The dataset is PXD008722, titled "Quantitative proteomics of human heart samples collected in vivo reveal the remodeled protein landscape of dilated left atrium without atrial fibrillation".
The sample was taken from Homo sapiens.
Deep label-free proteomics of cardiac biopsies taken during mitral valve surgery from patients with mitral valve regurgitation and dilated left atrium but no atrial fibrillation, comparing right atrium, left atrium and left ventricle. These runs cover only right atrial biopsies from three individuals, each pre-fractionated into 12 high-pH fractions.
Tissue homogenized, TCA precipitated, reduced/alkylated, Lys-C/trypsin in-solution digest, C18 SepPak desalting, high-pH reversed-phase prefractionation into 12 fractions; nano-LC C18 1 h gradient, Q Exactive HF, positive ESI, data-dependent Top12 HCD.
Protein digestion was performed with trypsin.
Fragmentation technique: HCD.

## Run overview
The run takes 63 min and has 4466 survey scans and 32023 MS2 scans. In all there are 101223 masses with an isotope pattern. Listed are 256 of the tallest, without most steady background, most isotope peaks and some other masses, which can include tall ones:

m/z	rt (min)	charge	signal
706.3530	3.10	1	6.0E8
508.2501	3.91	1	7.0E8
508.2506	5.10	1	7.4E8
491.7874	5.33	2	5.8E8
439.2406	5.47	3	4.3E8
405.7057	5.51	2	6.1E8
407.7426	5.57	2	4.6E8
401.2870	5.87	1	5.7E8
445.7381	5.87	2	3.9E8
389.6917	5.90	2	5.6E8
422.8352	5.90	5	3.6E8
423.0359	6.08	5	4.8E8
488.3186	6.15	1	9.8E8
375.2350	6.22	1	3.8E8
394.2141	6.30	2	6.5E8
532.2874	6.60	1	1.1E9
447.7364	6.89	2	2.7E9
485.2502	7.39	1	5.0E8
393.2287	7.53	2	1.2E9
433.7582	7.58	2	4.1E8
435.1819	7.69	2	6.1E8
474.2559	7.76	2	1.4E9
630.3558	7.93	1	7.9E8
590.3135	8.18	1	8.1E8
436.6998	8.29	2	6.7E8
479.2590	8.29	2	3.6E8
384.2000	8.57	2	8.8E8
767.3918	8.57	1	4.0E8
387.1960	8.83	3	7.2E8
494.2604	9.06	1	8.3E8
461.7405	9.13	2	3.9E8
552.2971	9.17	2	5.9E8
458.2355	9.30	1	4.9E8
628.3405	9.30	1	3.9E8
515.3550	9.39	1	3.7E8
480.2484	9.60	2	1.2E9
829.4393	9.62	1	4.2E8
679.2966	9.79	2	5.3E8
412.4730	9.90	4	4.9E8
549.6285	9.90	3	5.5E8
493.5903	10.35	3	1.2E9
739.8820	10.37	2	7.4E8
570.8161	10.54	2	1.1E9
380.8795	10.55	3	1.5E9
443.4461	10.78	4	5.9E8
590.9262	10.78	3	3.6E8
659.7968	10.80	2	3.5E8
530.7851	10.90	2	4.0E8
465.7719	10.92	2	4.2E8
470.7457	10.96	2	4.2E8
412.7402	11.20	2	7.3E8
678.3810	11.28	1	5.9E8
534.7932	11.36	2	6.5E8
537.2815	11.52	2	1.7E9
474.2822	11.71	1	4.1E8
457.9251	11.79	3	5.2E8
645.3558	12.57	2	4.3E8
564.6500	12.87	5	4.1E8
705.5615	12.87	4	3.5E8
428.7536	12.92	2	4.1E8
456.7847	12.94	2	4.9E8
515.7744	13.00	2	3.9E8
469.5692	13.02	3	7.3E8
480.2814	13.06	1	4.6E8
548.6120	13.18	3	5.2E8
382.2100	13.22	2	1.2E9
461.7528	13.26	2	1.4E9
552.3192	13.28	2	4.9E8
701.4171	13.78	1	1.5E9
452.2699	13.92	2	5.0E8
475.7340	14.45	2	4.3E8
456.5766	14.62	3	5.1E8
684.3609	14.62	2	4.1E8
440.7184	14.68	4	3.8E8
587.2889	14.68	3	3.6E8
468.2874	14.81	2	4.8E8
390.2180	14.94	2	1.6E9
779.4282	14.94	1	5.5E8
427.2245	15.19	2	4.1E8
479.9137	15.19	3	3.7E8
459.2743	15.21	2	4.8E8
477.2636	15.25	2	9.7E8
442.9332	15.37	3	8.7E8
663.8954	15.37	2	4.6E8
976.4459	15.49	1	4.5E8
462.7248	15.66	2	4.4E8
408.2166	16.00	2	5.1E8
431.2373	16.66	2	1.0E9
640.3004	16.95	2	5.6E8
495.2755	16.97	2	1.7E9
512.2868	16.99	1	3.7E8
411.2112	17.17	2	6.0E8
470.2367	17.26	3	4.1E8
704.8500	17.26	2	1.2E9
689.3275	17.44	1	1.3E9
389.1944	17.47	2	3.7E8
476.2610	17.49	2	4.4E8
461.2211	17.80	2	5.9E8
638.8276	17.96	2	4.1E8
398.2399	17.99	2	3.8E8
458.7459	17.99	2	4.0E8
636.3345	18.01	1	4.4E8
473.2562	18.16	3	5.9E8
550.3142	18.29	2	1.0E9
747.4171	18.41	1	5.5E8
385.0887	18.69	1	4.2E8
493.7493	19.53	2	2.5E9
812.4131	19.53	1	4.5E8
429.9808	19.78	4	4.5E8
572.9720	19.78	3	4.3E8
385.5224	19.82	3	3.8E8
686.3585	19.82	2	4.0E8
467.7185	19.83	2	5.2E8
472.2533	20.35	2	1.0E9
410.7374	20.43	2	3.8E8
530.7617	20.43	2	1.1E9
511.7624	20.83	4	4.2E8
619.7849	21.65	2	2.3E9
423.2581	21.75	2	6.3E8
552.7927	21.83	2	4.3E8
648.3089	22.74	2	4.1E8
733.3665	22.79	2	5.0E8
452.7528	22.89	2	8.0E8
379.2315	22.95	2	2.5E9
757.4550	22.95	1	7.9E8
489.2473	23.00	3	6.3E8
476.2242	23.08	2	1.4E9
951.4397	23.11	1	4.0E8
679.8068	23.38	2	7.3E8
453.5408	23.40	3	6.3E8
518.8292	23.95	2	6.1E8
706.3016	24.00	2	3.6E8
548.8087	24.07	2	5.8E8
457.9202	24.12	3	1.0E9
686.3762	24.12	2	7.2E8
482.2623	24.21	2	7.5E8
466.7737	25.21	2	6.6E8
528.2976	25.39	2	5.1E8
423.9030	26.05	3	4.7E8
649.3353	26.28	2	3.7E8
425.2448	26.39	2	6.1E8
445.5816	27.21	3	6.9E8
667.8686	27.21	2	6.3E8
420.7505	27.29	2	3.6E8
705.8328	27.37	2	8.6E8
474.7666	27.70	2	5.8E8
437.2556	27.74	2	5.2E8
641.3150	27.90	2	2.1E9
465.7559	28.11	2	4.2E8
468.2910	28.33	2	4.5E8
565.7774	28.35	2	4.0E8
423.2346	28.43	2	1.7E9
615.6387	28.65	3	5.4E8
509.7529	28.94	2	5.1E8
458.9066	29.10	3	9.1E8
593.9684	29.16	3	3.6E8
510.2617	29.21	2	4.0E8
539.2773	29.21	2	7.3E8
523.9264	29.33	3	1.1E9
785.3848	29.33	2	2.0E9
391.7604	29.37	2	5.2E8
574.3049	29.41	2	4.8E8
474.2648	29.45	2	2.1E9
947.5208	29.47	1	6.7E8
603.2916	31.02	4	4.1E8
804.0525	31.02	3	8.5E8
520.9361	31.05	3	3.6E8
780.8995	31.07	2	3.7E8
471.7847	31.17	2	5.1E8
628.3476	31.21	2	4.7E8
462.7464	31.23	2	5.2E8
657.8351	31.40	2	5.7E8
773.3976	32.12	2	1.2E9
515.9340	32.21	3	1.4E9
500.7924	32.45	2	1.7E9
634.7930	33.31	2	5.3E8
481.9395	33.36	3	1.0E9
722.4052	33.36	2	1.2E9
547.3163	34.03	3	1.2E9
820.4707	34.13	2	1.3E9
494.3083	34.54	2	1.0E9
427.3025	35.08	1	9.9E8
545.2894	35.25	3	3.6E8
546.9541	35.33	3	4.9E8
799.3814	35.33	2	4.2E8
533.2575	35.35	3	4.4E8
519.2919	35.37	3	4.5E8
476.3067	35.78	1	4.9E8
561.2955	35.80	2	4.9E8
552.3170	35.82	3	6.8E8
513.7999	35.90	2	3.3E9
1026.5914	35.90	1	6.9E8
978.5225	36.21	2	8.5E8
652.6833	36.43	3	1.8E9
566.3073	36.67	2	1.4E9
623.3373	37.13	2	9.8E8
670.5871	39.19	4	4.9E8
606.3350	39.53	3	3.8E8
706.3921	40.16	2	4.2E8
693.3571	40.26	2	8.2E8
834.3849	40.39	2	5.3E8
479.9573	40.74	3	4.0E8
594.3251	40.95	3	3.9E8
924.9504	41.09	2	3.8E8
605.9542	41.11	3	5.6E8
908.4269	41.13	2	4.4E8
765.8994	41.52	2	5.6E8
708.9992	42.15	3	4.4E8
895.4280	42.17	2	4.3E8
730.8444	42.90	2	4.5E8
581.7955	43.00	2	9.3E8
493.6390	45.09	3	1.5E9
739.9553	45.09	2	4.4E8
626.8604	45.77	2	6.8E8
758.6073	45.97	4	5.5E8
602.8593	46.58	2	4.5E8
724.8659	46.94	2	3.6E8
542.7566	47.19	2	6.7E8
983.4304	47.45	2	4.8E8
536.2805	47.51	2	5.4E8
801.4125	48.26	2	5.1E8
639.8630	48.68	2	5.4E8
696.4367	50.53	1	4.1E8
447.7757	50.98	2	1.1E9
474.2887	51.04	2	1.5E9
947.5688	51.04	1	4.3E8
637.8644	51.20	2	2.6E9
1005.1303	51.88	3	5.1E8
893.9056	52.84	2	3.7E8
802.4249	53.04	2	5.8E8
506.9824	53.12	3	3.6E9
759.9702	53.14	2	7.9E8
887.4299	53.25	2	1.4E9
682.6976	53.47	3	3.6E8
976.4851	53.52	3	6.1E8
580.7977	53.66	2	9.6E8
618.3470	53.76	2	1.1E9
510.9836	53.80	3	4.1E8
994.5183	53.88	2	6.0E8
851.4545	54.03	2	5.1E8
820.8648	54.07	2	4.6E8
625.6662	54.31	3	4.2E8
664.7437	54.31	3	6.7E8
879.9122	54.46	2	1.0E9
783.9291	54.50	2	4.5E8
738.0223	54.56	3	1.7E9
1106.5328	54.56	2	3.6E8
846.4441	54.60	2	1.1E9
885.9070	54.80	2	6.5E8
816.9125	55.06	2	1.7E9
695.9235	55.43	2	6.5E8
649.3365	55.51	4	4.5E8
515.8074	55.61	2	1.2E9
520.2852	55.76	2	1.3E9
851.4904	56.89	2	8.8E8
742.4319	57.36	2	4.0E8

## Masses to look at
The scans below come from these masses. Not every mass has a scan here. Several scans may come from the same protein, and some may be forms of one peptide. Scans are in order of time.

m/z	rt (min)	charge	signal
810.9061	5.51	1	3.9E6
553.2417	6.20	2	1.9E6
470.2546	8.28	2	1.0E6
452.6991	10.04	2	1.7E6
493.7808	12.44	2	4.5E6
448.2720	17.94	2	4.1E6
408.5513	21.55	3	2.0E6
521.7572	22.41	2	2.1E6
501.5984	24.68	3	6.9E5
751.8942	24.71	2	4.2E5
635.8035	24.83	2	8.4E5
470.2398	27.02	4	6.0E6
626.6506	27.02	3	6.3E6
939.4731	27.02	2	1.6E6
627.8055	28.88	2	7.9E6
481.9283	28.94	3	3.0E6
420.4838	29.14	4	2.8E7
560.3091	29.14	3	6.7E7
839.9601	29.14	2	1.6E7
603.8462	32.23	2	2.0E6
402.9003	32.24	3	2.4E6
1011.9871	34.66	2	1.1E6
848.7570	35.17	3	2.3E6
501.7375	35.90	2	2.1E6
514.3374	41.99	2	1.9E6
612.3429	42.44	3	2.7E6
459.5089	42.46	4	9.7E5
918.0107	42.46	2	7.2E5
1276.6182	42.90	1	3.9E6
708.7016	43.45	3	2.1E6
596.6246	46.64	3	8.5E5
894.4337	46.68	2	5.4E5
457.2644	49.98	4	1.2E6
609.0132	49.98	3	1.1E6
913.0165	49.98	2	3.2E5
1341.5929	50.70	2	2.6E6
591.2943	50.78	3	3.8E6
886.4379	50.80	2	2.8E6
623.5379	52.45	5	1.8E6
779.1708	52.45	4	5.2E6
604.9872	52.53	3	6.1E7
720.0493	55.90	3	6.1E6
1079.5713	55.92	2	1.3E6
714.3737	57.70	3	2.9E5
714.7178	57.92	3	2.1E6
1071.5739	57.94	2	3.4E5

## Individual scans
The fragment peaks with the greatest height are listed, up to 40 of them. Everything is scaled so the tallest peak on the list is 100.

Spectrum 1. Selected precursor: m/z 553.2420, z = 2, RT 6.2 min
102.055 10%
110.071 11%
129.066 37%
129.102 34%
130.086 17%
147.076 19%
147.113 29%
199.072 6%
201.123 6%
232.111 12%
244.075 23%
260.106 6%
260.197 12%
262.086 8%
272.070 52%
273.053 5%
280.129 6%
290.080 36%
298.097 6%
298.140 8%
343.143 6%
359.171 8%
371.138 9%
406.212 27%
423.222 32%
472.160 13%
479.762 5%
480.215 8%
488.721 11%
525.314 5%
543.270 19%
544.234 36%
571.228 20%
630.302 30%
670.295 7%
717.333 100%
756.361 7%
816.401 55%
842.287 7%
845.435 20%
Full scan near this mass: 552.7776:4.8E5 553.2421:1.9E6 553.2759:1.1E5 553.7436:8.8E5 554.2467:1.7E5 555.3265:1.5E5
Top candidate: EC(cam)VSSHC(cam)VK, 99%
What each peak is:
a1 102.055
imm H 110.071
y1-H2O 129.102
y1-NH3 130.086
y1 147.113
int(C(cam)V-CO) 232.111
int(C(cam)V) 260.106
a2 262.086
b2-H2O 272.070
b2 290.080
int(HC(cam)) 298.097
y6(2+) 359.171
b3-H2O 371.138
y3 406.212
int(SSHC(cam)) 472.160
y8(2+) 488.721
y4 543.270
precursor-H2O(2+) 544.234
y5 630.302
y6 717.333
y7 816.401
b7-H2O 842.287

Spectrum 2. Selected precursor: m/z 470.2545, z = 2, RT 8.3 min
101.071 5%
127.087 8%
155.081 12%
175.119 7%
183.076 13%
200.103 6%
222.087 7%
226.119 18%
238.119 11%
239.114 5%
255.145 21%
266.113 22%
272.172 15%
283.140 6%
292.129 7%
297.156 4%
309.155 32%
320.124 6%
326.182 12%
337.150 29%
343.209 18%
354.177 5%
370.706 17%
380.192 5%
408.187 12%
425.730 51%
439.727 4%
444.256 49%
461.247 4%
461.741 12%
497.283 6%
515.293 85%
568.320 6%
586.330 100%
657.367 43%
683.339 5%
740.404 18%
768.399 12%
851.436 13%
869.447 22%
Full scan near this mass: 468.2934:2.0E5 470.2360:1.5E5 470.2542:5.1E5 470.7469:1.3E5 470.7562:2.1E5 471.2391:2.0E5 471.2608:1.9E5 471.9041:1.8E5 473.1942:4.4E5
Top candidate: QPAGPGSGIR, 40%; anything else, 60%
What each peak is:
a1 101.071
y1 175.119
b2 226.119
int(AGPG) 283.140
b3 297.156
a4 326.182
b4-NH3 337.150
b4 354.177
int(PAGPG) 380.192
precursor-H2O(2+) 461.247
precursor-NH3(2+) 461.741
y6-H2O 568.320
y6 586.330

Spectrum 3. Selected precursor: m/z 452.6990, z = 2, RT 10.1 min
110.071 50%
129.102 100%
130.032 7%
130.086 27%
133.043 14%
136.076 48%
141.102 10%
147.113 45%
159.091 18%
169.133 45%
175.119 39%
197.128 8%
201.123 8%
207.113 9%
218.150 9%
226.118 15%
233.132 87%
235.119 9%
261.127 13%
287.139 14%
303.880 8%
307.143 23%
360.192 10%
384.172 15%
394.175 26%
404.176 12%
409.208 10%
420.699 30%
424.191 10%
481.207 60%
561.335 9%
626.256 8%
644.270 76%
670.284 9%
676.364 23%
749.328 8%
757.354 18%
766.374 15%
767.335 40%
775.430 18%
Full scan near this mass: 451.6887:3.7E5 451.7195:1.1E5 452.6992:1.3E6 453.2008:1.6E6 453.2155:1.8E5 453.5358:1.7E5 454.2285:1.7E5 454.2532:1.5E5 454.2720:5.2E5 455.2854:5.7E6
Top candidate: M(ox)LYSSC(cam)K, 99%
What each peak is:
y1-H2O 129.102
y1-NH3 130.086
imm C(cam) 133.043
imm Y 136.076
y1 147.113
b2-CH4SO 197.128
a2 233.132
b2 261.127
y2 307.143
b3-CH4SO 360.192
y3 394.175
precursor-CH4SO(2+) 420.699
b3 424.191
y4 481.207
y5-H2O 626.256
y5 644.270
y6 757.354

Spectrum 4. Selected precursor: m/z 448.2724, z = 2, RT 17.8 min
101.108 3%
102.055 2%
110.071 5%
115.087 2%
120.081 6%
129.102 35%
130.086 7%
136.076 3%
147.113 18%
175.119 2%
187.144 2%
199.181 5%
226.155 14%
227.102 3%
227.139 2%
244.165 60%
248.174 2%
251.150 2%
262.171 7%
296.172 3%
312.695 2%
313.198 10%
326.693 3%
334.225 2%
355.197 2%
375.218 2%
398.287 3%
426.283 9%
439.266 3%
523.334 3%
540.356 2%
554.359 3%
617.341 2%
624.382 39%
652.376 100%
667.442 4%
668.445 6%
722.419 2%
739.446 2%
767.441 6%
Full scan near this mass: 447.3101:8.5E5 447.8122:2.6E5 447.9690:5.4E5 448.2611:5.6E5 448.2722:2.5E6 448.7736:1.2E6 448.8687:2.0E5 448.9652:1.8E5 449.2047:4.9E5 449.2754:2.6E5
Top candidate: GVRLPEPK, 99%
What each peak is:
imm K 101.108
imm E 102.055
a2 129.102
y1-NH3 130.086
y1 147.113
y2-H2O 226.155
int(PE) 227.102
y2-NH3 227.139
y2 244.165
b5(2+) 262.171
b3-NH3 296.172
b3 313.198
b6(2+) 326.693
y3-H2O 355.197
b7(2+) 375.218
a4 398.287
b4 426.283
precursor-H2O(2+) 439.266
b5 523.334
a6 624.382
b6 652.376
y6-NH3 722.419
y6 739.446

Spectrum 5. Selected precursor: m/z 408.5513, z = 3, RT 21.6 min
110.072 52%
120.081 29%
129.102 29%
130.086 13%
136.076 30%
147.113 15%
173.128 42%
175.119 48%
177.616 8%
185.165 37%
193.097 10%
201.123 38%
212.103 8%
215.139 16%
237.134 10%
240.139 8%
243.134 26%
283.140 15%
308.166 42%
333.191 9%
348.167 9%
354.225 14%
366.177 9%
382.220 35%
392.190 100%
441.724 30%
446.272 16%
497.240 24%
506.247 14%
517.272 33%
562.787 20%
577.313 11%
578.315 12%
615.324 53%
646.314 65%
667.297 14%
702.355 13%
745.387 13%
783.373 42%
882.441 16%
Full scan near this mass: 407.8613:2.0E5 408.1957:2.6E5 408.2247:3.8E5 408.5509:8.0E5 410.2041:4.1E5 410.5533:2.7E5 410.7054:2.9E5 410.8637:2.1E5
Top candidate: VLEVHENLDR, 99%
What each peak is:
imm H 110.072
y1 175.119
a2 185.165
int(LE-CO) 215.139
int(VH) 237.134
int(LE) 243.134
int(EVH-H2O) 348.167
int(EVH) 366.177
y6(2+) 392.190
y7(2+) 441.724
y8-H2O(2+) 497.240
y8(2+) 506.247
y4 517.272
y9(2+) 562.787
y5 646.314
y6 783.373
y7 882.441

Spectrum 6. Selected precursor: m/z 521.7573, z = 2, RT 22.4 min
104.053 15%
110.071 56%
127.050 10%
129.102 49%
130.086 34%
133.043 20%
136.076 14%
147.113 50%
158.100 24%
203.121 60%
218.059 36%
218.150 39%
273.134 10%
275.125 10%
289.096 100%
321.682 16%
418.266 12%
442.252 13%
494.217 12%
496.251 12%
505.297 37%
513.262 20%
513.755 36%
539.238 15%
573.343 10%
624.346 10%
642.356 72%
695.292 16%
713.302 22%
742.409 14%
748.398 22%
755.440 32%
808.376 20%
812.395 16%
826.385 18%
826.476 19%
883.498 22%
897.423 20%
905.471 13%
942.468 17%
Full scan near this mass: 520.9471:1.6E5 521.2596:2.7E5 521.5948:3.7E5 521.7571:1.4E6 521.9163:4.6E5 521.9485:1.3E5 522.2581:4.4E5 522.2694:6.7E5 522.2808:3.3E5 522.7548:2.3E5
Top candidate: MVNYIQM(ox)K, 90%
What each peak is:
imm M 104.053
y1-H2O 129.102
y1-NH3 130.086
imm Y 136.076
y1 147.113
a2 203.121
y6-CH4SO 748.398
y6 812.395

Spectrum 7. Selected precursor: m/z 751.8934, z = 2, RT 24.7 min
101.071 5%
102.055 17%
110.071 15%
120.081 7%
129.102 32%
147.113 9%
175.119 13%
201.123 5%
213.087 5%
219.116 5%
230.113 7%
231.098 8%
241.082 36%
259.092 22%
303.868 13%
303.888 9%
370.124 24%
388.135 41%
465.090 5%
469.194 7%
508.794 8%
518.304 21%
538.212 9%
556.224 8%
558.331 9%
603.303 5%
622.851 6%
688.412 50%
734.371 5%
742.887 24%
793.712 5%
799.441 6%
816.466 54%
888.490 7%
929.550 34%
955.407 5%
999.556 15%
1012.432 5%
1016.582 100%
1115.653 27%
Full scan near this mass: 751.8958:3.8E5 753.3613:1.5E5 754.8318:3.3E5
Top candidate: EEEVSLQGINTRK, 99%
What each peak is:
imm Q 101.071
a1 102.055
y1-H2O 129.102
y1 147.113
int(SL) 201.123
a2 231.098
b2-H2O 241.082
b2 259.092
b3-H2O 370.124
b3 388.135
b4-H2O 469.194
y9(2+) 508.794
y4 518.304
b5-H2O 556.224
y10(2+) 558.331
y11(2+) 622.851
y6 688.412
precursor-H2O(2+) 742.887
y7-NH3 799.441
y7 816.466
y8 929.550
y9-NH3 999.556
y9 1016.582
y10 1115.653

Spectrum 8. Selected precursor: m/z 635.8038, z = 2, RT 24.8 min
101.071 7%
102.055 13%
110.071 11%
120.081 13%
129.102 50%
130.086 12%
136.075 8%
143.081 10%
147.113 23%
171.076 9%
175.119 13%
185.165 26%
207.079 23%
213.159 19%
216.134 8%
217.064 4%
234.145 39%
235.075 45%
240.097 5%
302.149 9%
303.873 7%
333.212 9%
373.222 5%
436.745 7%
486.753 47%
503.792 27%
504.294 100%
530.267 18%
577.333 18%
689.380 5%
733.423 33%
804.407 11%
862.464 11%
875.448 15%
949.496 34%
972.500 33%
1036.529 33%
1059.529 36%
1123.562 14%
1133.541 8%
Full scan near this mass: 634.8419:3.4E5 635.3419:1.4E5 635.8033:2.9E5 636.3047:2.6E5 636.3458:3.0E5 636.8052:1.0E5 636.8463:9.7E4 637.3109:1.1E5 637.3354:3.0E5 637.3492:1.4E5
Top candidate: M(ox)SSSEVGPFVSK, 99%
What each peak is:
imm E 102.055
imm F 120.081
y1-H2O 129.102
y1-NH3 130.086
y1 147.113
b2-CH4SO 171.076
a2 207.079
y2-H2O 216.134
b2-H2O 217.064
y2 234.145
b2 235.075
int(GPF) 302.149
y3 333.212
y5 577.333
y7 733.423
y8 862.464
y9 949.496
y10 1036.529
y11 1123.562

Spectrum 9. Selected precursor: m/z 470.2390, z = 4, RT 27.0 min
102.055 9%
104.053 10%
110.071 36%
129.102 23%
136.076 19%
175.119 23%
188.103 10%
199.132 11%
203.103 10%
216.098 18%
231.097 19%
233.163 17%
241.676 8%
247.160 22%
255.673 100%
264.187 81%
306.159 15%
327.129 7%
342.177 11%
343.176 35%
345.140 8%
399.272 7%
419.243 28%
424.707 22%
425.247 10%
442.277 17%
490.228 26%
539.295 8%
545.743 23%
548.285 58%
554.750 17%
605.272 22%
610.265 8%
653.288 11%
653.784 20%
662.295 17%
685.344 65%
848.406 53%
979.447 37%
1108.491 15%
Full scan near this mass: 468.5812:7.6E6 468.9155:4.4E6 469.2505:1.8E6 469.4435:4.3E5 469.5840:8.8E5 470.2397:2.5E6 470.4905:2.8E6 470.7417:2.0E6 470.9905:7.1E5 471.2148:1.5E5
Top candidate: KKNAINTEMYHEIMR, 99%
What each peak is:
imm E 102.055
imm M 104.053
imm H 110.071
b2(2+) 129.102
imm Y 136.076
y1 175.119
int(NT-CO) 188.103
int(TE-CO) 203.103
int(NT) 216.098
int(TE) 231.097
y2 306.159
int(NTE-H2O) 327.129
y5(2+) 343.176
int(NTE) 345.140
y3 419.243
y6(2+) 424.707
b4-NH3 425.247
b4 442.277
y7(2+) 490.228
y8-H2O(2+) 545.743
y4 548.285
y8(2+) 554.750
y9(2+) 605.272
y10-H2O(2+) 653.288
y10-NH3(2+) 653.784
y10(2+) 662.295
y5 685.344
y6 848.406
y7 979.447
y8 1108.491

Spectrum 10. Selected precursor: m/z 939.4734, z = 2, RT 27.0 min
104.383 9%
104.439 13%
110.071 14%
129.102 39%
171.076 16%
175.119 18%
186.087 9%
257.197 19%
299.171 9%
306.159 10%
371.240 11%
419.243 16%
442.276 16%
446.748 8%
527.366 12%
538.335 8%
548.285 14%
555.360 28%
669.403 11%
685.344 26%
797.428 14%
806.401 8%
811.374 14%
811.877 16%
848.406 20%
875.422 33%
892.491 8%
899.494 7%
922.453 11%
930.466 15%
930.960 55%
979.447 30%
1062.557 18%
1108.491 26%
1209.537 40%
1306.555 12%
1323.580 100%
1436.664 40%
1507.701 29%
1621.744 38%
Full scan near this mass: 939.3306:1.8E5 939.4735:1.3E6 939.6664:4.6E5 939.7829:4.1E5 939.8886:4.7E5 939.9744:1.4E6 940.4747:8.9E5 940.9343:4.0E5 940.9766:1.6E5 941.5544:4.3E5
Same neutral mass as scan 9, in a different charge state and at about the same time. Shared peaks include that scan's y1, y2, y3, y4, y5, y6, y7 and y8.
Top candidate: KKNAINTEMYHEIMR, 99%
What each peak is:
imm H 110.071
y1 175.119
int(NA) 186.087
b2 257.197
int(NAI) 299.171
y2 306.159
b3 371.240
y3 419.243
b4 442.276
a5 527.366
b5-NH3 538.335
y4 548.285
b5 555.360
b6 669.403
y5 685.344
y13(2+) 811.374
y13(2+) M+1 811.877
y6 848.406
y14(2+) 875.422
b8 899.494
precursor-H2O(2+) 930.466
precursor-NH3(2+) 930.960
y7 979.447
y8 1108.491
y9 1209.537
y10-NH3 1306.555
y10 1323.580
y11 1436.664
y12 1507.701
y13 1621.744

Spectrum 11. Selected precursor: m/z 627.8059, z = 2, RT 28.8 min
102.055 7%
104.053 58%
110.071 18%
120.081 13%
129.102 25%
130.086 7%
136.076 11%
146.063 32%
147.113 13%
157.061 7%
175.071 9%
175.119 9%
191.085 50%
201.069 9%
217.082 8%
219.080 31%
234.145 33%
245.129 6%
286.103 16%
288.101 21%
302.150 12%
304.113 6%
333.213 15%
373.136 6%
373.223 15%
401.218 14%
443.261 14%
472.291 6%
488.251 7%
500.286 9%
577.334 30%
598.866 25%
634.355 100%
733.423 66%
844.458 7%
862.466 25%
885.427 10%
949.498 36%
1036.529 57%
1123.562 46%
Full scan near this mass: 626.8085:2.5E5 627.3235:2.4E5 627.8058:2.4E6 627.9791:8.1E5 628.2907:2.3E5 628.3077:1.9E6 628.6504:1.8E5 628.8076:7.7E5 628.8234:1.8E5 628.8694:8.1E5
Compared with scan 8, the neutral mass is about 16.00 Da lighter. Shared peaks include scan 8's y2, y3, y5, y7, y8, y9, y10 and y11. Shifted by that mass: scan 8's b2 to 219.080.
Top candidate: MSSSEVGPFVSK, 99%
What each peak is:
imm E 102.055
imm M 104.053
imm F 120.081
y1-H2O 129.102
y1-NH3 130.086
y1 147.113
int(SS-H2O) 157.061
int(SS) 175.071
a2 191.085
b2-H2O 201.069
int(SE) 217.082
b2 219.080
y2 234.145
int(PF) 245.129
int(SSE-H2O) 286.103
b3-H2O 288.101
int(GPF) 302.150
int(SSE) 304.113
y3 333.213
int(VGPF) 401.218
y5 577.334
y6 634.355
y7 733.423
y8-H2O 844.458
y8 862.466
y9 949.498
y10 1036.529
y11 1123.562

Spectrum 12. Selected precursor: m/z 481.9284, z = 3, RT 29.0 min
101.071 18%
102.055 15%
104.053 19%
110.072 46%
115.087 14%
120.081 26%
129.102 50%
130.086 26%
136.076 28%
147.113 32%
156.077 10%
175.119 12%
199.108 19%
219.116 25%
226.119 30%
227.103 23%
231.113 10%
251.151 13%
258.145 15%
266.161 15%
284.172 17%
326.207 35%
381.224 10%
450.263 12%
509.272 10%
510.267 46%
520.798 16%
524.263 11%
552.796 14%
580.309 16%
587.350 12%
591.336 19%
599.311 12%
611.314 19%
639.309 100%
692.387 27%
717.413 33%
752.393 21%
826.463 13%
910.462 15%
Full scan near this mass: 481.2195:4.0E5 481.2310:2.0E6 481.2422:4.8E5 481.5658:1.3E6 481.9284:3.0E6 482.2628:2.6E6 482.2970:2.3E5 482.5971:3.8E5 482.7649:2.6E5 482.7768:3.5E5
Top candidate: (pyro)-QRLEEITGHLHK, 99%
What each peak is:
imm Q 101.071
imm E 102.055
imm H 110.072
y1-H2O 129.102
y1-NH3 130.086
y1 147.113
int(HL) 251.151
y2-H2O 266.161
y2 284.172
b3 381.224
b4 510.267
b9(2+) 524.263
y10-NH3(2+) 580.309
y5 591.336
a5 611.314
b5 639.309
y6 692.387
b6 752.393
b8 910.462

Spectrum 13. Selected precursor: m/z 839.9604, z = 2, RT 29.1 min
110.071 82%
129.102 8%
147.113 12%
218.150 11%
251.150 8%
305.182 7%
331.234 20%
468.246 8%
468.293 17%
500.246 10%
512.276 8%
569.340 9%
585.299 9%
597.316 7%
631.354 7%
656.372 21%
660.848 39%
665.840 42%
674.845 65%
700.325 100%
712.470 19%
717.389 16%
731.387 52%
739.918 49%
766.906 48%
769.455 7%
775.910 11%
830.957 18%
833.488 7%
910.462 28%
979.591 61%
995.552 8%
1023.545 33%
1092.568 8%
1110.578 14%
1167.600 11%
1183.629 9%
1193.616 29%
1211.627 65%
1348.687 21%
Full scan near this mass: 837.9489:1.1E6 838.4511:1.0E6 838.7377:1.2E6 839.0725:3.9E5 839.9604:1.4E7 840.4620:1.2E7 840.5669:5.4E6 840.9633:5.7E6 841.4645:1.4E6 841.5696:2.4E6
Top candidate: AELRDDPIISTHLAK, 99%
What each peak is:
imm H 110.071
y1-H2O 129.102
y1 147.113
y2 218.150
int(HL) 251.150
y3 331.234
y4 468.293
int(LRDD) 500.246
b9(2+) 512.276
y5 569.340
b5 585.299
b11-H2O(2+) 597.316
y6 656.372
b12-H2O(2+) 665.840
b12(2+) 674.845
b6 700.325
b13(2+) 731.387
y13(2+) 739.918
b14(2+) 766.906
y7 769.455
precursor-H2O(2+) 830.957
b8 910.462
y9 979.591
a9 995.552
b9 1023.545
b10-H2O 1092.568
b10 1110.578
a11 1183.629
b11-H2O 1193.616
b11 1211.627
b12 1348.687

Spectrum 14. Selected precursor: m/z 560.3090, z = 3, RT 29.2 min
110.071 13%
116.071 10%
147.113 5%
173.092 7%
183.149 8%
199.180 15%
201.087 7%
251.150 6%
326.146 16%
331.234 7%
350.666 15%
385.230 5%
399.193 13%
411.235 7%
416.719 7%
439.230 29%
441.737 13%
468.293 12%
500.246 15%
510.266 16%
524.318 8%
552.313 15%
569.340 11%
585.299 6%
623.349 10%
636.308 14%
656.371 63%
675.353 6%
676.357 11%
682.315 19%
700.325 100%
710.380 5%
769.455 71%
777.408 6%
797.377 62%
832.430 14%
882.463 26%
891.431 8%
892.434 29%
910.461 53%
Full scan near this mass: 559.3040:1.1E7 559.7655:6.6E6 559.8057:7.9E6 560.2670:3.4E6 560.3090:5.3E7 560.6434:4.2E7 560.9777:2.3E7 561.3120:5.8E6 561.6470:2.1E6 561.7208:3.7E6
Same neutral mass as scan 13, in a different charge state and at about the same time. Recurring here: scan 13's b6, b8, y1, y3, y4, y5, y6 and y7.
Top candidate: AELRDDPIISTHLAK, 99%
What each peak is:
imm H 110.071
y1 147.113
a2 173.092
b2 201.087
int(HL) 251.150
int(STH) 326.146
y3 331.234
b6(2+) 350.666
y7(2+) 385.230
b7(2+) 399.193
int(ISTH) 439.230
y4 468.293
int(LRDD) 500.246
y5-NH3 552.313
y5 569.340
b5 585.299
y6 656.371
b6-H2O 682.315
b6 700.325
y7 769.455
b7 797.377
a8 882.463
b8 910.461

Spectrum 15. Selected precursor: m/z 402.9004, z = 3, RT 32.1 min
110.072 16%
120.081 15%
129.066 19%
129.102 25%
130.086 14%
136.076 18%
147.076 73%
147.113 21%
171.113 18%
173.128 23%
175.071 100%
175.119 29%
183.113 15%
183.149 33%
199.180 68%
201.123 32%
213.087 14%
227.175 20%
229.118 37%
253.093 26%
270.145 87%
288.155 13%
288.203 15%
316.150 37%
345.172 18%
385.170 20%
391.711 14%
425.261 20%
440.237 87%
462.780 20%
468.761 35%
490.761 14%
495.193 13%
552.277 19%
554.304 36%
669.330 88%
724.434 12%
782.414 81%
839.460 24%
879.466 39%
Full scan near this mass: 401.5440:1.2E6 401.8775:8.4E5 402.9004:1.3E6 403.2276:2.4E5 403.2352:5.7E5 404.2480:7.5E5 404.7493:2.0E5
Top candidate: IITPLDEHLR, 99%
What each peak is:
imm H 110.072
y1 175.119
a2 199.180
int(LD-CO) 201.123
b2 227.175
int(LD) 229.118
y2 288.203
y6(2+) 391.711
y3 425.261
y7(2+) 440.237
y8(2+) 490.761
y4 554.304
y5 669.330
y7 879.466

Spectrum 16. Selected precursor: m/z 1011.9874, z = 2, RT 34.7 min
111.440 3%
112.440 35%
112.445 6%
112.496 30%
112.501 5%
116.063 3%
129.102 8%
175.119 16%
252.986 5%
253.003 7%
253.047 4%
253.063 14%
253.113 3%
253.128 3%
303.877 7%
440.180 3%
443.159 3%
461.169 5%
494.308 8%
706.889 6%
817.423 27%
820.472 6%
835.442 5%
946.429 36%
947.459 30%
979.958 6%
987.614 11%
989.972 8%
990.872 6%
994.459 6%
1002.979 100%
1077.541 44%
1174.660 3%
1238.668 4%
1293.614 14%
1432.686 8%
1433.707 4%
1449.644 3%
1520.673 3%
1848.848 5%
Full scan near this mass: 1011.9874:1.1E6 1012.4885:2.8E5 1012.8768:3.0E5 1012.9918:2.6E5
Top candidate: EMEAIRTDNQNFASQLR, 99%
What each peak is:
y1 175.119
b4-H2O 443.159
b4 461.169
y14(2+) 817.423
y7 835.442
b8 946.429
y16(2+) 947.459
precursor-H2O(2+) 1002.979
y9 1077.541
y11 1293.614
y12-NH3 1432.686
b12 1449.644
b13 1520.673
b16 1848.848

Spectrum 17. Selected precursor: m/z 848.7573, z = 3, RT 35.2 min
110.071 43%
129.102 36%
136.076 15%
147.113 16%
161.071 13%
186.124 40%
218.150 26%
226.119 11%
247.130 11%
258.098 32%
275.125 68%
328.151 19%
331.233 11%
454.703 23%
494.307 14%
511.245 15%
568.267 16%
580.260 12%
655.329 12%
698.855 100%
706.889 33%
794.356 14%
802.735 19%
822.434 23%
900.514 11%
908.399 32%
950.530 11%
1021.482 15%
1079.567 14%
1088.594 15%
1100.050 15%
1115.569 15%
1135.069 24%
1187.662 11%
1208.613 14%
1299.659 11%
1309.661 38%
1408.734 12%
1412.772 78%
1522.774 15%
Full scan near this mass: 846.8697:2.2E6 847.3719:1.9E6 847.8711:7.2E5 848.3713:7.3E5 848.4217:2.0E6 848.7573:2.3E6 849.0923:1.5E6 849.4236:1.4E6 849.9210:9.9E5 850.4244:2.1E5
Top candidate: none found

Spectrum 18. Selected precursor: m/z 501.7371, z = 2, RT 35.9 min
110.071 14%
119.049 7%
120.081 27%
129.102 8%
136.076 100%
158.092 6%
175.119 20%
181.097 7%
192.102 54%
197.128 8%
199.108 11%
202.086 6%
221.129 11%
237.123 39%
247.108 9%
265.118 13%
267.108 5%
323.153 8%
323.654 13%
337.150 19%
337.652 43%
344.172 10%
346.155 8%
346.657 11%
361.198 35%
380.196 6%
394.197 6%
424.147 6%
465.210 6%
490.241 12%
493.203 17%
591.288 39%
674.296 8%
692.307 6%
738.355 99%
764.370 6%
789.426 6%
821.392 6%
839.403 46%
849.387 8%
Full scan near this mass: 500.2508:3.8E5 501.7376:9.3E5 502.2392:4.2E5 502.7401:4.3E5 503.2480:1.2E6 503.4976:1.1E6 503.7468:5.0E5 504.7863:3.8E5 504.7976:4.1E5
Top candidate: YTFTEWR, 99%
What each peak is:
imm F 120.081
imm Y 136.076
y1-NH3 158.092
y1 175.119
a2 237.123
b2-H2O 247.108
b2 265.118
y2-NH3 344.172
y2 361.198
y3 490.241
y4 591.288
y5 738.355
y6-H2O 821.392
y6 839.403

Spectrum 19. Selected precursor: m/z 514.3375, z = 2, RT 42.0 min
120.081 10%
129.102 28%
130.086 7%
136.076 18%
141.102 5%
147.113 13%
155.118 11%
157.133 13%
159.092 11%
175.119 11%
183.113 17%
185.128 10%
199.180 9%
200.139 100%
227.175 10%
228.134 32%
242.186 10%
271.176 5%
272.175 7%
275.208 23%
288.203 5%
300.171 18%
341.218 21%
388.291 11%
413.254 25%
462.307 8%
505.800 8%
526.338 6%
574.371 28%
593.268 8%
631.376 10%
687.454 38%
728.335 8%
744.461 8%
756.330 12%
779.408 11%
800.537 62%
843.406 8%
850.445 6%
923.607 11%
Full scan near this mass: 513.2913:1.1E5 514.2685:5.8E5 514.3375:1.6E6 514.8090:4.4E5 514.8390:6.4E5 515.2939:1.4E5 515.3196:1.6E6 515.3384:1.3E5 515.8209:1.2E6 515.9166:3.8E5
Top candidate: NLLIWIKK, 99%
What each peak is:
y1-H2O 129.102
y1-NH3 130.086
y1 147.113
imm W 159.092
int(LL-CO) 199.180
a2 200.139
int(LL) 227.175
b2 228.134
int(IK) 242.186
int(IW-CO) 272.175
y2 275.208
int(IW) 300.171
b3 341.218
y3 388.291
int(LIW) 413.254
int(LLIW) 526.338
y4 574.371
y5 687.454
y6 800.537

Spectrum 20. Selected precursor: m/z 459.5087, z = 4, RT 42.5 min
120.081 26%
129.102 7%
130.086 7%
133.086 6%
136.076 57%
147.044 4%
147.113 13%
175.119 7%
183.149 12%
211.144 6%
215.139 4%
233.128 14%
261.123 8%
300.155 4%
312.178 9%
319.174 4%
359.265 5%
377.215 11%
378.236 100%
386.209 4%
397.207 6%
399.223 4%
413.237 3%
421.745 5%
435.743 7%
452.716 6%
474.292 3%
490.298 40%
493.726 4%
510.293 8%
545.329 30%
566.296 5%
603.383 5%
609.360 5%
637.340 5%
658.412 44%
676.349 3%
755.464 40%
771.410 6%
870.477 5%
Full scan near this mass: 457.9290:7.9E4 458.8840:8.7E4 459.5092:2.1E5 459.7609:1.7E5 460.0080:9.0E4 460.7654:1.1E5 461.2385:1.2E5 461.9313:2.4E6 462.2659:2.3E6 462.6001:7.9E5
Top candidate: RKGTDVNVFNTILTTR, 90%
What each peak is:
imm F 120.081
y1 175.119
y3 377.215
b7(2+) 386.209
b8(2+) 435.743
y4 490.298
b10(2+) 566.296
y5 603.383
b7 771.410
b8 870.477

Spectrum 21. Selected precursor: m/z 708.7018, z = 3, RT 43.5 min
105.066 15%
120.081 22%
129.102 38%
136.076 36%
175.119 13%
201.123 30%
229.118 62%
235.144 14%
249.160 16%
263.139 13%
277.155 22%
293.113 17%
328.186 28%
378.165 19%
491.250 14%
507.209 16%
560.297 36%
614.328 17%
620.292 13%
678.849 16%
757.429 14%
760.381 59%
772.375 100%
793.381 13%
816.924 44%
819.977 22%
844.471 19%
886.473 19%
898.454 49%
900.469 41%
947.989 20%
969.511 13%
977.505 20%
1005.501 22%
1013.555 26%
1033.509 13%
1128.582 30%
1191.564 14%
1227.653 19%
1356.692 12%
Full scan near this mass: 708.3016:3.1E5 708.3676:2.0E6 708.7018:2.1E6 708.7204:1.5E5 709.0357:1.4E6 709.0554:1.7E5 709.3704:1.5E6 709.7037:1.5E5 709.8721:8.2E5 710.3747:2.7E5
Top candidate: not identified

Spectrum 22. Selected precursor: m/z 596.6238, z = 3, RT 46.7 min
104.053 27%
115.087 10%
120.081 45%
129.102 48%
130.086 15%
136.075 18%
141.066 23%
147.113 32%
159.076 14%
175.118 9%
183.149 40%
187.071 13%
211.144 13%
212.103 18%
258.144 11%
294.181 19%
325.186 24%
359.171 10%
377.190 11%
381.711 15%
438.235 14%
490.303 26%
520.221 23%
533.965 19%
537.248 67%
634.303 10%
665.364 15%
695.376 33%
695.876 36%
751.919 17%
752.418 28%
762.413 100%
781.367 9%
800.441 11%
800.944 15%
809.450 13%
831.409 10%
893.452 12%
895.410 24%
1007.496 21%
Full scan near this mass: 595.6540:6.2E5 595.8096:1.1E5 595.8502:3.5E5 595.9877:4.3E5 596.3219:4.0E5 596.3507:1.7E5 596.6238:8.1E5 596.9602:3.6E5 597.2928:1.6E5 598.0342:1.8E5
Top candidate: KFM(ox)NPFNMPNLYQK, 99%
What each peak is:
imm M 104.053
imm F 120.081
y1-H2O 129.102
y1-NH3 130.086
imm Y 136.075
y1 147.113
b3(2+) 212.103
y2-NH3 258.144
int(PNL) 325.186
int(NPF) 359.171
y6(2+) 381.711
y3 438.235
b4-NH3 520.221
b4 537.248
b5 634.303
y5 665.364
y6 762.413
b6 781.367
b7-CH4SO 831.409
y7 893.452
b7 895.410
y8 1007.496

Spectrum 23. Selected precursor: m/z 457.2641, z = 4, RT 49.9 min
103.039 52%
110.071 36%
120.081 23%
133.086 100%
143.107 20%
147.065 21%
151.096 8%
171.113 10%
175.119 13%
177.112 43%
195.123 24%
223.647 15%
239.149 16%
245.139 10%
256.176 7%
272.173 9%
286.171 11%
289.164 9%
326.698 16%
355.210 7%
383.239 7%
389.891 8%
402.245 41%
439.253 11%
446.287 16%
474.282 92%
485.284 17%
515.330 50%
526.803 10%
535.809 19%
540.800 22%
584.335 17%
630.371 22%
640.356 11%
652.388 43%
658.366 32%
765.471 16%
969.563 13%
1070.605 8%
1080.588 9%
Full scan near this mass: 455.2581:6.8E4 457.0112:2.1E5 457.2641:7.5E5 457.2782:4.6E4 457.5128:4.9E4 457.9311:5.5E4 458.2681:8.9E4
Top candidate: VRFAPSPTGFLHLGGLR via the M+1 peak, 99%
What each peak is:
imm H 110.071
b2-NH3(2+) 120.081
int(LG) 171.113
y1 175.119
b2-NH3 239.149
b2 256.176
b5(2+) 286.171
y6(2+) 326.698
y7(2+) 383.239
y11(3+) 389.891
y4 402.245
a4 446.287
b4 474.282
y9(2+) 485.284
y5 515.330
y10-H2O(2+) 526.803
y10(2+) 535.809
y11(2+) 584.335
a6 630.371
b6-H2O 640.356
y6 652.388
b6 658.366
y7 765.471
y9 969.563
y10 1070.605

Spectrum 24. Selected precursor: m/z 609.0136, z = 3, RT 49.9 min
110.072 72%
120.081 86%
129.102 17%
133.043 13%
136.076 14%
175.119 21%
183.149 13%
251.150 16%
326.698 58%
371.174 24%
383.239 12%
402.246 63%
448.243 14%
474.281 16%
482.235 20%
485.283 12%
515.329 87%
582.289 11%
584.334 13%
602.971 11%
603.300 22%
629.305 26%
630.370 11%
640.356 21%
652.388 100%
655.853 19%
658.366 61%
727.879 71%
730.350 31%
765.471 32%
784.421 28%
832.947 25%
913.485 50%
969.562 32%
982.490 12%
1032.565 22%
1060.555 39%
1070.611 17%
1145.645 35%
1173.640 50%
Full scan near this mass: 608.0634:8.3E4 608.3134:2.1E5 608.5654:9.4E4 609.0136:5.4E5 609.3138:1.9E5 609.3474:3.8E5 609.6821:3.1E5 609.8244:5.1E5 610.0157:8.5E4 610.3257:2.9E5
Top candidate: VRFAPSPTGFLHLGGLR, 99%
What each peak is:
imm H 110.072
b2-NH3(2+) 120.081
y1 175.119
int(LH) 251.150
y6(2+) 326.698
y7(2+) 383.239
y4 402.246
b9-H2O(2+) 448.243
b4 474.281
y9(2+) 485.283
y5 515.329
y11(2+) 584.334
a6 630.370
b6-H2O 640.356
y6 652.388
b12(2+) 655.853
b6 658.366
y7 765.471
b9 913.485
y9 969.562
a10 1032.565
b10 1060.555
y10 1070.611
a11 1145.645
b11 1173.640

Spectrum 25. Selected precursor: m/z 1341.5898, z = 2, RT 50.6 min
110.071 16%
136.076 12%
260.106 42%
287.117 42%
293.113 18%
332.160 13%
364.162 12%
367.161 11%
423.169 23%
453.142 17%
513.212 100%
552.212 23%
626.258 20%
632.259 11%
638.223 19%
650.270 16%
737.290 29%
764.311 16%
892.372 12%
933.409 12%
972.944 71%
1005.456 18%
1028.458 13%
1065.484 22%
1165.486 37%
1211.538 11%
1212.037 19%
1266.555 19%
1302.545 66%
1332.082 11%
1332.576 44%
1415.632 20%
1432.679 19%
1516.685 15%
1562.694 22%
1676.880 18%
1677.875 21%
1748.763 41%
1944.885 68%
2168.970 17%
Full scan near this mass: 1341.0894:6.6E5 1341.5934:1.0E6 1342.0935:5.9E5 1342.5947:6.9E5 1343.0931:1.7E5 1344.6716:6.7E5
Top candidate: VC(cam)YEGQPVGEFIHC(cam)LQNHPEHM via the M+1 peak, 99%
What each peak is:
imm H 110.071
imm Y 136.076
b2 260.106
y2 287.117
int(YE) 293.113
int(HPE) 364.162
b3 423.169
int(C(cam)YE) 453.142
y4 513.212
b4 552.212
y5-H2O 632.259
y5 650.270
b6 737.290
y6 764.311
y7 892.372
b8 933.409
y16(2+) 972.944
y8 1005.456
y17-NH3(2+) 1028.458
y18(2+) 1065.484
y9 1165.486
y20(2+) 1211.538
y20(2+) M+1 1212.037
b11 1266.555
y10 1302.545
precursor-H2O(2+) 1332.082
precursor-NH3(2+) 1332.576
y11 1415.632
b13 1516.685
y12 1562.694
y14 1748.763
y16 1944.885
b18 2168.970

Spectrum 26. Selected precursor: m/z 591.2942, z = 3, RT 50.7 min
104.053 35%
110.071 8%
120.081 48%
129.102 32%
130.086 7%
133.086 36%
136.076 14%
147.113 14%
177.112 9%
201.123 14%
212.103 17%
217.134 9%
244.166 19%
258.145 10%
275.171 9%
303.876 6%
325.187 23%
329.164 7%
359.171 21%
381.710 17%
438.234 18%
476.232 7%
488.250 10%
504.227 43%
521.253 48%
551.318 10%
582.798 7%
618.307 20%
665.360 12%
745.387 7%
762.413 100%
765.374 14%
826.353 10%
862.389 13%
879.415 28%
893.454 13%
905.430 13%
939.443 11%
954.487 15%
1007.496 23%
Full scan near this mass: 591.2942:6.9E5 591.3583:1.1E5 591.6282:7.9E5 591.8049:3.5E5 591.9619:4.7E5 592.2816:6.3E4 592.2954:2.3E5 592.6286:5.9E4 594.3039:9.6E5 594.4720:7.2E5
Against scan 22, the neutral mass is about 15.99 Da lighter. Recurring here: that scan's y1, y3, y5, y6, y6(2+), y7 and y8. Moved by the same mass: that scan's b4 to 521.253, b5 to 618.307, b6 to 765.374, b7 to 879.415.
Top candidate: KFMNPFNMPNLYQK, 99%
What each peak is:
imm M 104.053
imm F 120.081
y1-H2O 129.102
y1-NH3 130.086
imm Y 136.076
y1 147.113
int(NP) 212.103
y2-NH3 258.145
y2 275.171
int(PNL) 325.187
int(NPF) 359.171
y6(2+) 381.710
y3 438.234
int(PNLY) 488.250
b4-NH3 504.227
b4 521.253
y4 551.318
b5 618.307
y5 665.360
y6-NH3 745.387
y6 762.413
b6 765.374
b7-NH3 862.389
b7 879.415
y7 893.454
y8 1007.496

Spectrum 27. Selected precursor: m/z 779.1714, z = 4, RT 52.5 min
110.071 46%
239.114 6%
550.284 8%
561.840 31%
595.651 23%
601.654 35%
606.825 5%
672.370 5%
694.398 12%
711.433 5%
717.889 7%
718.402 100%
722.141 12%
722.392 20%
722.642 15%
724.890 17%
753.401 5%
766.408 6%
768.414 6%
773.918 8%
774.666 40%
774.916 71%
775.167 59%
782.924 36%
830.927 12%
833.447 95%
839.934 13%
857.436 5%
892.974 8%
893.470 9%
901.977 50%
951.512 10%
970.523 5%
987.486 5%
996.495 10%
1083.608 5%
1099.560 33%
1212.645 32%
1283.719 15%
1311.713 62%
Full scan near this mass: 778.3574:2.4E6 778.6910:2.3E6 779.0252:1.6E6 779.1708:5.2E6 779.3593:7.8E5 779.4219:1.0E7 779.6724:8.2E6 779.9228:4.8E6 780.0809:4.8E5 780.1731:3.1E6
Top candidate: LDLERETIELVHTEPTDVAQLPSRVPR, 90%
What each peak is:
imm H 110.071
int(HT) 239.114
b9(2+) 550.284
y10(2+) 561.840
y16(3+) 601.654
b10(2+) 606.825
y18(3+) 672.370
y6-NH3 694.398
y13(2+) 718.402
y25(4+) 722.141
y25(4+) M+1 722.392
y25(4+) M+2 722.642
b12(2+) 724.890
b13-H2O(2+) 766.408
y14-H2O(2+) 773.918
precursor-H2O(4+) 774.666
precursor-NH3(4+) 774.916
precursor-NH3(4+) M+1 775.167
y14(2+) 782.924
b14-H2O(2+) 830.927
y15(2+) 833.447
b14(2+) 839.934
b7 857.436
y16-H2O(2+) 892.974
y16-NH3(2+) 893.470
y16(2+) 901.977
y17(2+) 951.512
b8 970.523
b17-H2O(2+) 987.486
b17(2+) 996.495
b9 1099.560
b10 1212.645
a11 1283.719
b11 1311.713

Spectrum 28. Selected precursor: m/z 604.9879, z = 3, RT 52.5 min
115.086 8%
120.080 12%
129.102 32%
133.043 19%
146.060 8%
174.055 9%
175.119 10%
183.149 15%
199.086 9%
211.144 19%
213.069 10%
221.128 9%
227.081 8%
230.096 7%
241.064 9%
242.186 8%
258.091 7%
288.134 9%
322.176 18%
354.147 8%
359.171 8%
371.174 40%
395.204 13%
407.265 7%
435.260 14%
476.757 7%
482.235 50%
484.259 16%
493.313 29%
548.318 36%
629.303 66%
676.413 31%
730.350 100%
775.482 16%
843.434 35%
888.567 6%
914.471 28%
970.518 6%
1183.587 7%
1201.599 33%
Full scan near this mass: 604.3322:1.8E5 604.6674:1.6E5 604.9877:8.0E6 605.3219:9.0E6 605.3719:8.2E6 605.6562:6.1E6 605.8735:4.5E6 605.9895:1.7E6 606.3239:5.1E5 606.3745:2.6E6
Top candidate: no peptide assigned
Some peaks fit a peptide that may have been co-isolated: C(cam)PLLKPWALTFSYGR, charge 3, m/z 603.66; its peaks: y1 175.119, b2 258.091, b3 371.174, y3 395.204, y4 482.235, b4 484.259, y5 629.303, y6 730.350, y7 843.434, y8 914.471

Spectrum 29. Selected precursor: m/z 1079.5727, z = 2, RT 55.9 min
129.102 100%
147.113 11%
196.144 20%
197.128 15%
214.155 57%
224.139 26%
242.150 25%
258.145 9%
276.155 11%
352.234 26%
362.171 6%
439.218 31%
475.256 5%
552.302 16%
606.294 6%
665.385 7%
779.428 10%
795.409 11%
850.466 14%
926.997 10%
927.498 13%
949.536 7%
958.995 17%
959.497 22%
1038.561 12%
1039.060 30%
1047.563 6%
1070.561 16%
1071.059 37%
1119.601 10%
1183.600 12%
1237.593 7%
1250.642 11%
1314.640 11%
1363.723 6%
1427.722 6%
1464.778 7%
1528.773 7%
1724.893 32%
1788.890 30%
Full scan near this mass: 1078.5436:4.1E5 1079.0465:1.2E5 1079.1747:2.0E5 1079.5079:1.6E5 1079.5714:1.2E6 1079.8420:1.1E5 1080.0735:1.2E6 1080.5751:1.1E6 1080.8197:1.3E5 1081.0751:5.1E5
Top candidate: QIKPYTLMSM(ox)VANLLYEK, 95%
What each peak is:
y1-H2O 129.102
y1 147.113
a2 214.155
b2-H2O 224.139
b2 242.150
y2-H2O 258.145
y2 276.155
b3-H2O 352.234
int(PYT) 362.171
y3 439.218
int(PYTL) 475.256
y4 552.302
int(PYTLM) 606.294
y5 665.385
y6 779.428
b14-NH3(2+) 795.409
y7 850.466
y16-CH4SO(2+) 926.997
y16-CH4SO(2+) M+1 927.498
y8 949.536
y16(2+) 958.995
y16(2+) M+1 959.497
precursor-CH4SO(2+) 1047.563
precursor-H2O(2+) 1070.561
precursor-NH3(2+) 1071.059
y10-CH4SO 1119.601
y10 1183.600
y11-CH4SO 1250.642
y11 1314.640
y12-CH4SO 1363.723
y12 1427.722
y13-CH4SO 1464.778
y13 1528.773
y15-CH4SO 1724.893
y15 1788.890

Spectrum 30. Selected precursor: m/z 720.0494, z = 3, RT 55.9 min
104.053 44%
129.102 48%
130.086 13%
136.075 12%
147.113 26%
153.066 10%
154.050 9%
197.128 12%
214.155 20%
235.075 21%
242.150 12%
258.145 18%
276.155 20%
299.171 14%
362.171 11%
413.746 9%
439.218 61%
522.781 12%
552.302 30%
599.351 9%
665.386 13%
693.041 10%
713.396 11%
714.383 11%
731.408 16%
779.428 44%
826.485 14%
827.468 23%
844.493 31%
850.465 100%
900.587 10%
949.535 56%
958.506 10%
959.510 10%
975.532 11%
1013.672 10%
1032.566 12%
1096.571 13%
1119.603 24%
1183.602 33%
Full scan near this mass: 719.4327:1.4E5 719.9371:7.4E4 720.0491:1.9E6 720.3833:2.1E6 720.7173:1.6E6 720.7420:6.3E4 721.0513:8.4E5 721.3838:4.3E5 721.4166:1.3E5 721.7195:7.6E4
Same neutral mass as scan 29, in a different charge state and at about the same time. The peaks in common include scan 29's y2, y3, y4, y5, y6, y7, y8 and y10.
Top candidate: QIKPYTLMSM(ox)VANLLYEK, 99%
What each peak is:
imm M 104.053
y1-H2O 129.102
y1-NH3 130.086
imm Y 136.075
y1 147.113
a2 214.155
int(SM(ox)) 235.075
b2 242.150
y2-H2O 258.145
y2 276.155
int(ANL) 299.171
int(PYT) 362.171
b7-H2O(2+) 413.746
y3 439.218
b9-H2O(2+) 522.781
y4 552.302
y5 665.386
b6-H2O 713.396
b6 731.408
y6 779.428
b7-H2O 826.485
b7-NH3 827.468
b7 844.493
y7 850.465
y8 949.535
b8-NH3 958.506
b8-NH3 M+1 959.510
b8 975.532
y9-CH4SO 1032.566
y9 1096.571
y10-CH4SO 1119.603
y10 1183.602

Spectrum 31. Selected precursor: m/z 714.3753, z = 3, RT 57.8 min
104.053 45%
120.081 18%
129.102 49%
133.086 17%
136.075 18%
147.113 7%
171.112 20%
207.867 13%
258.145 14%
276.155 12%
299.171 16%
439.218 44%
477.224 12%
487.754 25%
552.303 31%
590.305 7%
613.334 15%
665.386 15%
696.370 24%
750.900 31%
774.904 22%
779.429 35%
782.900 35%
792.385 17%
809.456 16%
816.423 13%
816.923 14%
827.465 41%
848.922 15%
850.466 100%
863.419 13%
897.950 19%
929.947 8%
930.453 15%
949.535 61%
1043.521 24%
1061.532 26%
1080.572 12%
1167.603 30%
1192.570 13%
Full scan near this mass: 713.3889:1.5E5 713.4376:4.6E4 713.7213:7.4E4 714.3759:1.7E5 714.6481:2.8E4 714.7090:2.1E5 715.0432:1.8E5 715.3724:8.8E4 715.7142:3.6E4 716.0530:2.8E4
Against scan 30, this peptide measures about 17.02 Da lighter. The peaks in common include scan 30's y1, y2, y3, y4, y5, y6, y7 and y8. Shifted by that mass: that scan's b7 to 827.465.
Top candidate: (pyro)-QIKPYTLM(ox)SMVANLLYEK, 99%
What each peak is:
imm M 104.053
y1-H2O 129.102
imm Y 136.075
y1 147.113
int(VA) 171.112
y2-H2O 258.145
y2 276.155
int(ANL) 299.171
y3 439.218
b8(2+) 487.754
y4 552.303
b5 613.334
y5 665.386
b6-H2O 696.370
y6 779.429
b7-H2O 809.456
b7 827.465
y7 850.466
y8 949.535
b9-H2O 1043.521
b9 1061.532
y9 1080.572
y10 1167.603
b10 1192.570

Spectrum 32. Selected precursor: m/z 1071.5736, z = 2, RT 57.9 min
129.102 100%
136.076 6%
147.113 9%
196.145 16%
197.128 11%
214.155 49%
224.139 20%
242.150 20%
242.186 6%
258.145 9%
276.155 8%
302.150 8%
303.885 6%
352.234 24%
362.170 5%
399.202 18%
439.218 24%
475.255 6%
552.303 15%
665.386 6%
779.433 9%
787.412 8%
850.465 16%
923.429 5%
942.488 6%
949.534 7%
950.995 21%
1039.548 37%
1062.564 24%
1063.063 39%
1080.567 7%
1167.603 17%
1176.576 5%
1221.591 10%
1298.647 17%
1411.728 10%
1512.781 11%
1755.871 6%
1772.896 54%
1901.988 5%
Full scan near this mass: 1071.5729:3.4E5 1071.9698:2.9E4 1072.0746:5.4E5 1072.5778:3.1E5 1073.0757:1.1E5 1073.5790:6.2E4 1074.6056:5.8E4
Against scan 30, this peptide measures about 15.99 Da lighter. Shared peaks include scan 30's y1, y2, y3, y4, y5, y6, y7 and y8. Shifted by that mass: scan 30's y9 to 1080.567, y10 to 1167.603.
Top candidate: QIKPYTLMSMVANLLYEK, 99%
What each peak is:
y1-H2O 129.102
imm Y 136.076
y1 147.113
a2 214.155
b2-H2O 224.139
b2 242.150
int(IK) 242.186
y2-H2O 258.145
y2 276.155
b3-H2O 352.234
int(PYT) 362.170
y3 439.218
int(PYTL) 475.255
y4 552.303
y5 665.386
y6 779.433
b14-NH3(2+) 787.412
y7 850.465
y16-NH3(2+) 942.488
y8 949.534
y16(2+) 950.995
b9 1062.564
precursor-NH3(2+) 1063.063
y9 1080.567
y10 1167.603
b10-NH3 1176.576
y11 1298.647
y12 1411.728
y13 1512.781
y15-NH3 1755.871
y15 1772.896

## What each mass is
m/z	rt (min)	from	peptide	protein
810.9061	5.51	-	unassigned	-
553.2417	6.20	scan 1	EC(cam)VSSHC(cam)VK	SH3D19
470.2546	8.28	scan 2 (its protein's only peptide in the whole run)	QPAGPGSGIR (only a guess)	SUMF2, if the peptide is right (rests on one peptide)
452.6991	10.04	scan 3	M(ox)LYSSC(cam)K	TWF2 (or a close relative)
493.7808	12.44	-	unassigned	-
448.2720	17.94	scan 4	GVRLPEPK	MAP4
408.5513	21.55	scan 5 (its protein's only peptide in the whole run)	VLEVHENLDR	CCDC85C (rests on one peptide)
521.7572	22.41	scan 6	MVNYIQM(ox)K	TWF2
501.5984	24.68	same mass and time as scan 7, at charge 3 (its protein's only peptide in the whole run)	EEEVSLQGINTRK	WASF2 (rests on one peptide)
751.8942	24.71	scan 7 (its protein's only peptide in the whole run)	EEEVSLQGINTRK	WASF2 (rests on one peptide)
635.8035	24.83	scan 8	M(ox)SSSEVGPFVSK	AUH
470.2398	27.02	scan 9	KKNAINTEMYHEIMR	ECI2
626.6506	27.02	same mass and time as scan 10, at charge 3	KKNAINTEMYHEIMR	ECI2
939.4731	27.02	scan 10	KKNAINTEMYHEIMR	ECI2
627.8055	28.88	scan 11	MSSSEVGPFVSK	AUH
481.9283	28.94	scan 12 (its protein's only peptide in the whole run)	(pyro)-QRLEEITGHLHK	MTHFR (rests on one peptide)
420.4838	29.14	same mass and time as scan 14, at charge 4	AELRDDPIISTHLAK	PSMD11
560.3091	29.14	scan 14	AELRDDPIISTHLAK	PSMD11
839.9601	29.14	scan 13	AELRDDPIISTHLAK	PSMD11
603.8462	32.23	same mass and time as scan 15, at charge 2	IITPLDEHLR	SH3D19
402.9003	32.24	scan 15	IITPLDEHLR	SH3D19
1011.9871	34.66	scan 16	EMEAIRTDNQNFASQLR	DMPK (or a close relative)
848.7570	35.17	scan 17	unassigned	-
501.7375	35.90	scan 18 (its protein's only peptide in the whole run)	YTFTEWR	PPP1R3G (rests on one peptide)
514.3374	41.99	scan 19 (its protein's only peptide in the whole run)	NLLIWIKK	URM1 (rests on one peptide)
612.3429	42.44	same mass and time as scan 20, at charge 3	RKGTDVNVFNTILTTR	ANXA1
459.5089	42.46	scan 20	RKGTDVNVFNTILTTR	ANXA1
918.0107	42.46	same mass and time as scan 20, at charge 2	RKGTDVNVFNTILTTR	ANXA1
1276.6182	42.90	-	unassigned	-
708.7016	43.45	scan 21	unassigned	-
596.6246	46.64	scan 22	KFM(ox)NPFNMPNLYQK	STIP1
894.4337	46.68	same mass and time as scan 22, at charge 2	KFM(ox)NPFNMPNLYQK	STIP1
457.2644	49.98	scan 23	VRFAPSPTGFLHLGGLR via the M+1 peak	EARS2
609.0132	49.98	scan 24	VRFAPSPTGFLHLGGLR	EARS2
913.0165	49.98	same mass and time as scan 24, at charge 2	VRFAPSPTGFLHLGGLR	EARS2
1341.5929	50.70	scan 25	VC(cam)YEGQPVGEFIHC(cam)LQNHPEHM via the M+1 peak	GPD1
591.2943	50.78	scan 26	KFMNPFNMPNLYQK	STIP1
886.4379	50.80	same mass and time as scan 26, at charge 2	KFMNPFNMPNLYQK	STIP1
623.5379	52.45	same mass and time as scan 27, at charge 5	LDLERETIELVHTEPTDVAQLPSRVPR	TWF2
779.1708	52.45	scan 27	LDLERETIELVHTEPTDVAQLPSRVPR	TWF2
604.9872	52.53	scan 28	unassigned	-
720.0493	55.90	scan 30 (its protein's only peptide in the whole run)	QIKPYTLMSM(ox)VANLLYEK	PSMB3 (rests on one peptide)
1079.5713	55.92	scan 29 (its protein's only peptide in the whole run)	QIKPYTLMSM(ox)VANLLYEK	PSMB3 (rests on one peptide)
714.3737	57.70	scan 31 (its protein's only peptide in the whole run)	(pyro)-QIKPYTLM(ox)SMVANLLYEK	PSMB3 (rests on one peptide)
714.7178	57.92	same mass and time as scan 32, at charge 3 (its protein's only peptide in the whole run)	QIKPYTLMSMVANLLYEK	PSMB3 (rests on one peptide)
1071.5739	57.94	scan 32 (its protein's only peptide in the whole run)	QIKPYTLMSMVANLLYEK	PSMB3 (rests on one peptide)

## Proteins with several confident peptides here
- Scans 1 and 15: 2 peptides of SH3 domain-containing protein 19 (SH3D19, Q5HYK7). These scans cover residues 471-480 and 564-572 of its 790 residues.
- Scans 3, 6 and 27: 3 peptides of Twinfilin-2 (TWF2, Q6IBS0). These scans cover residues 197-231 and 270-276 of its 349 residues. 1 of the peptides could also come from a close relative.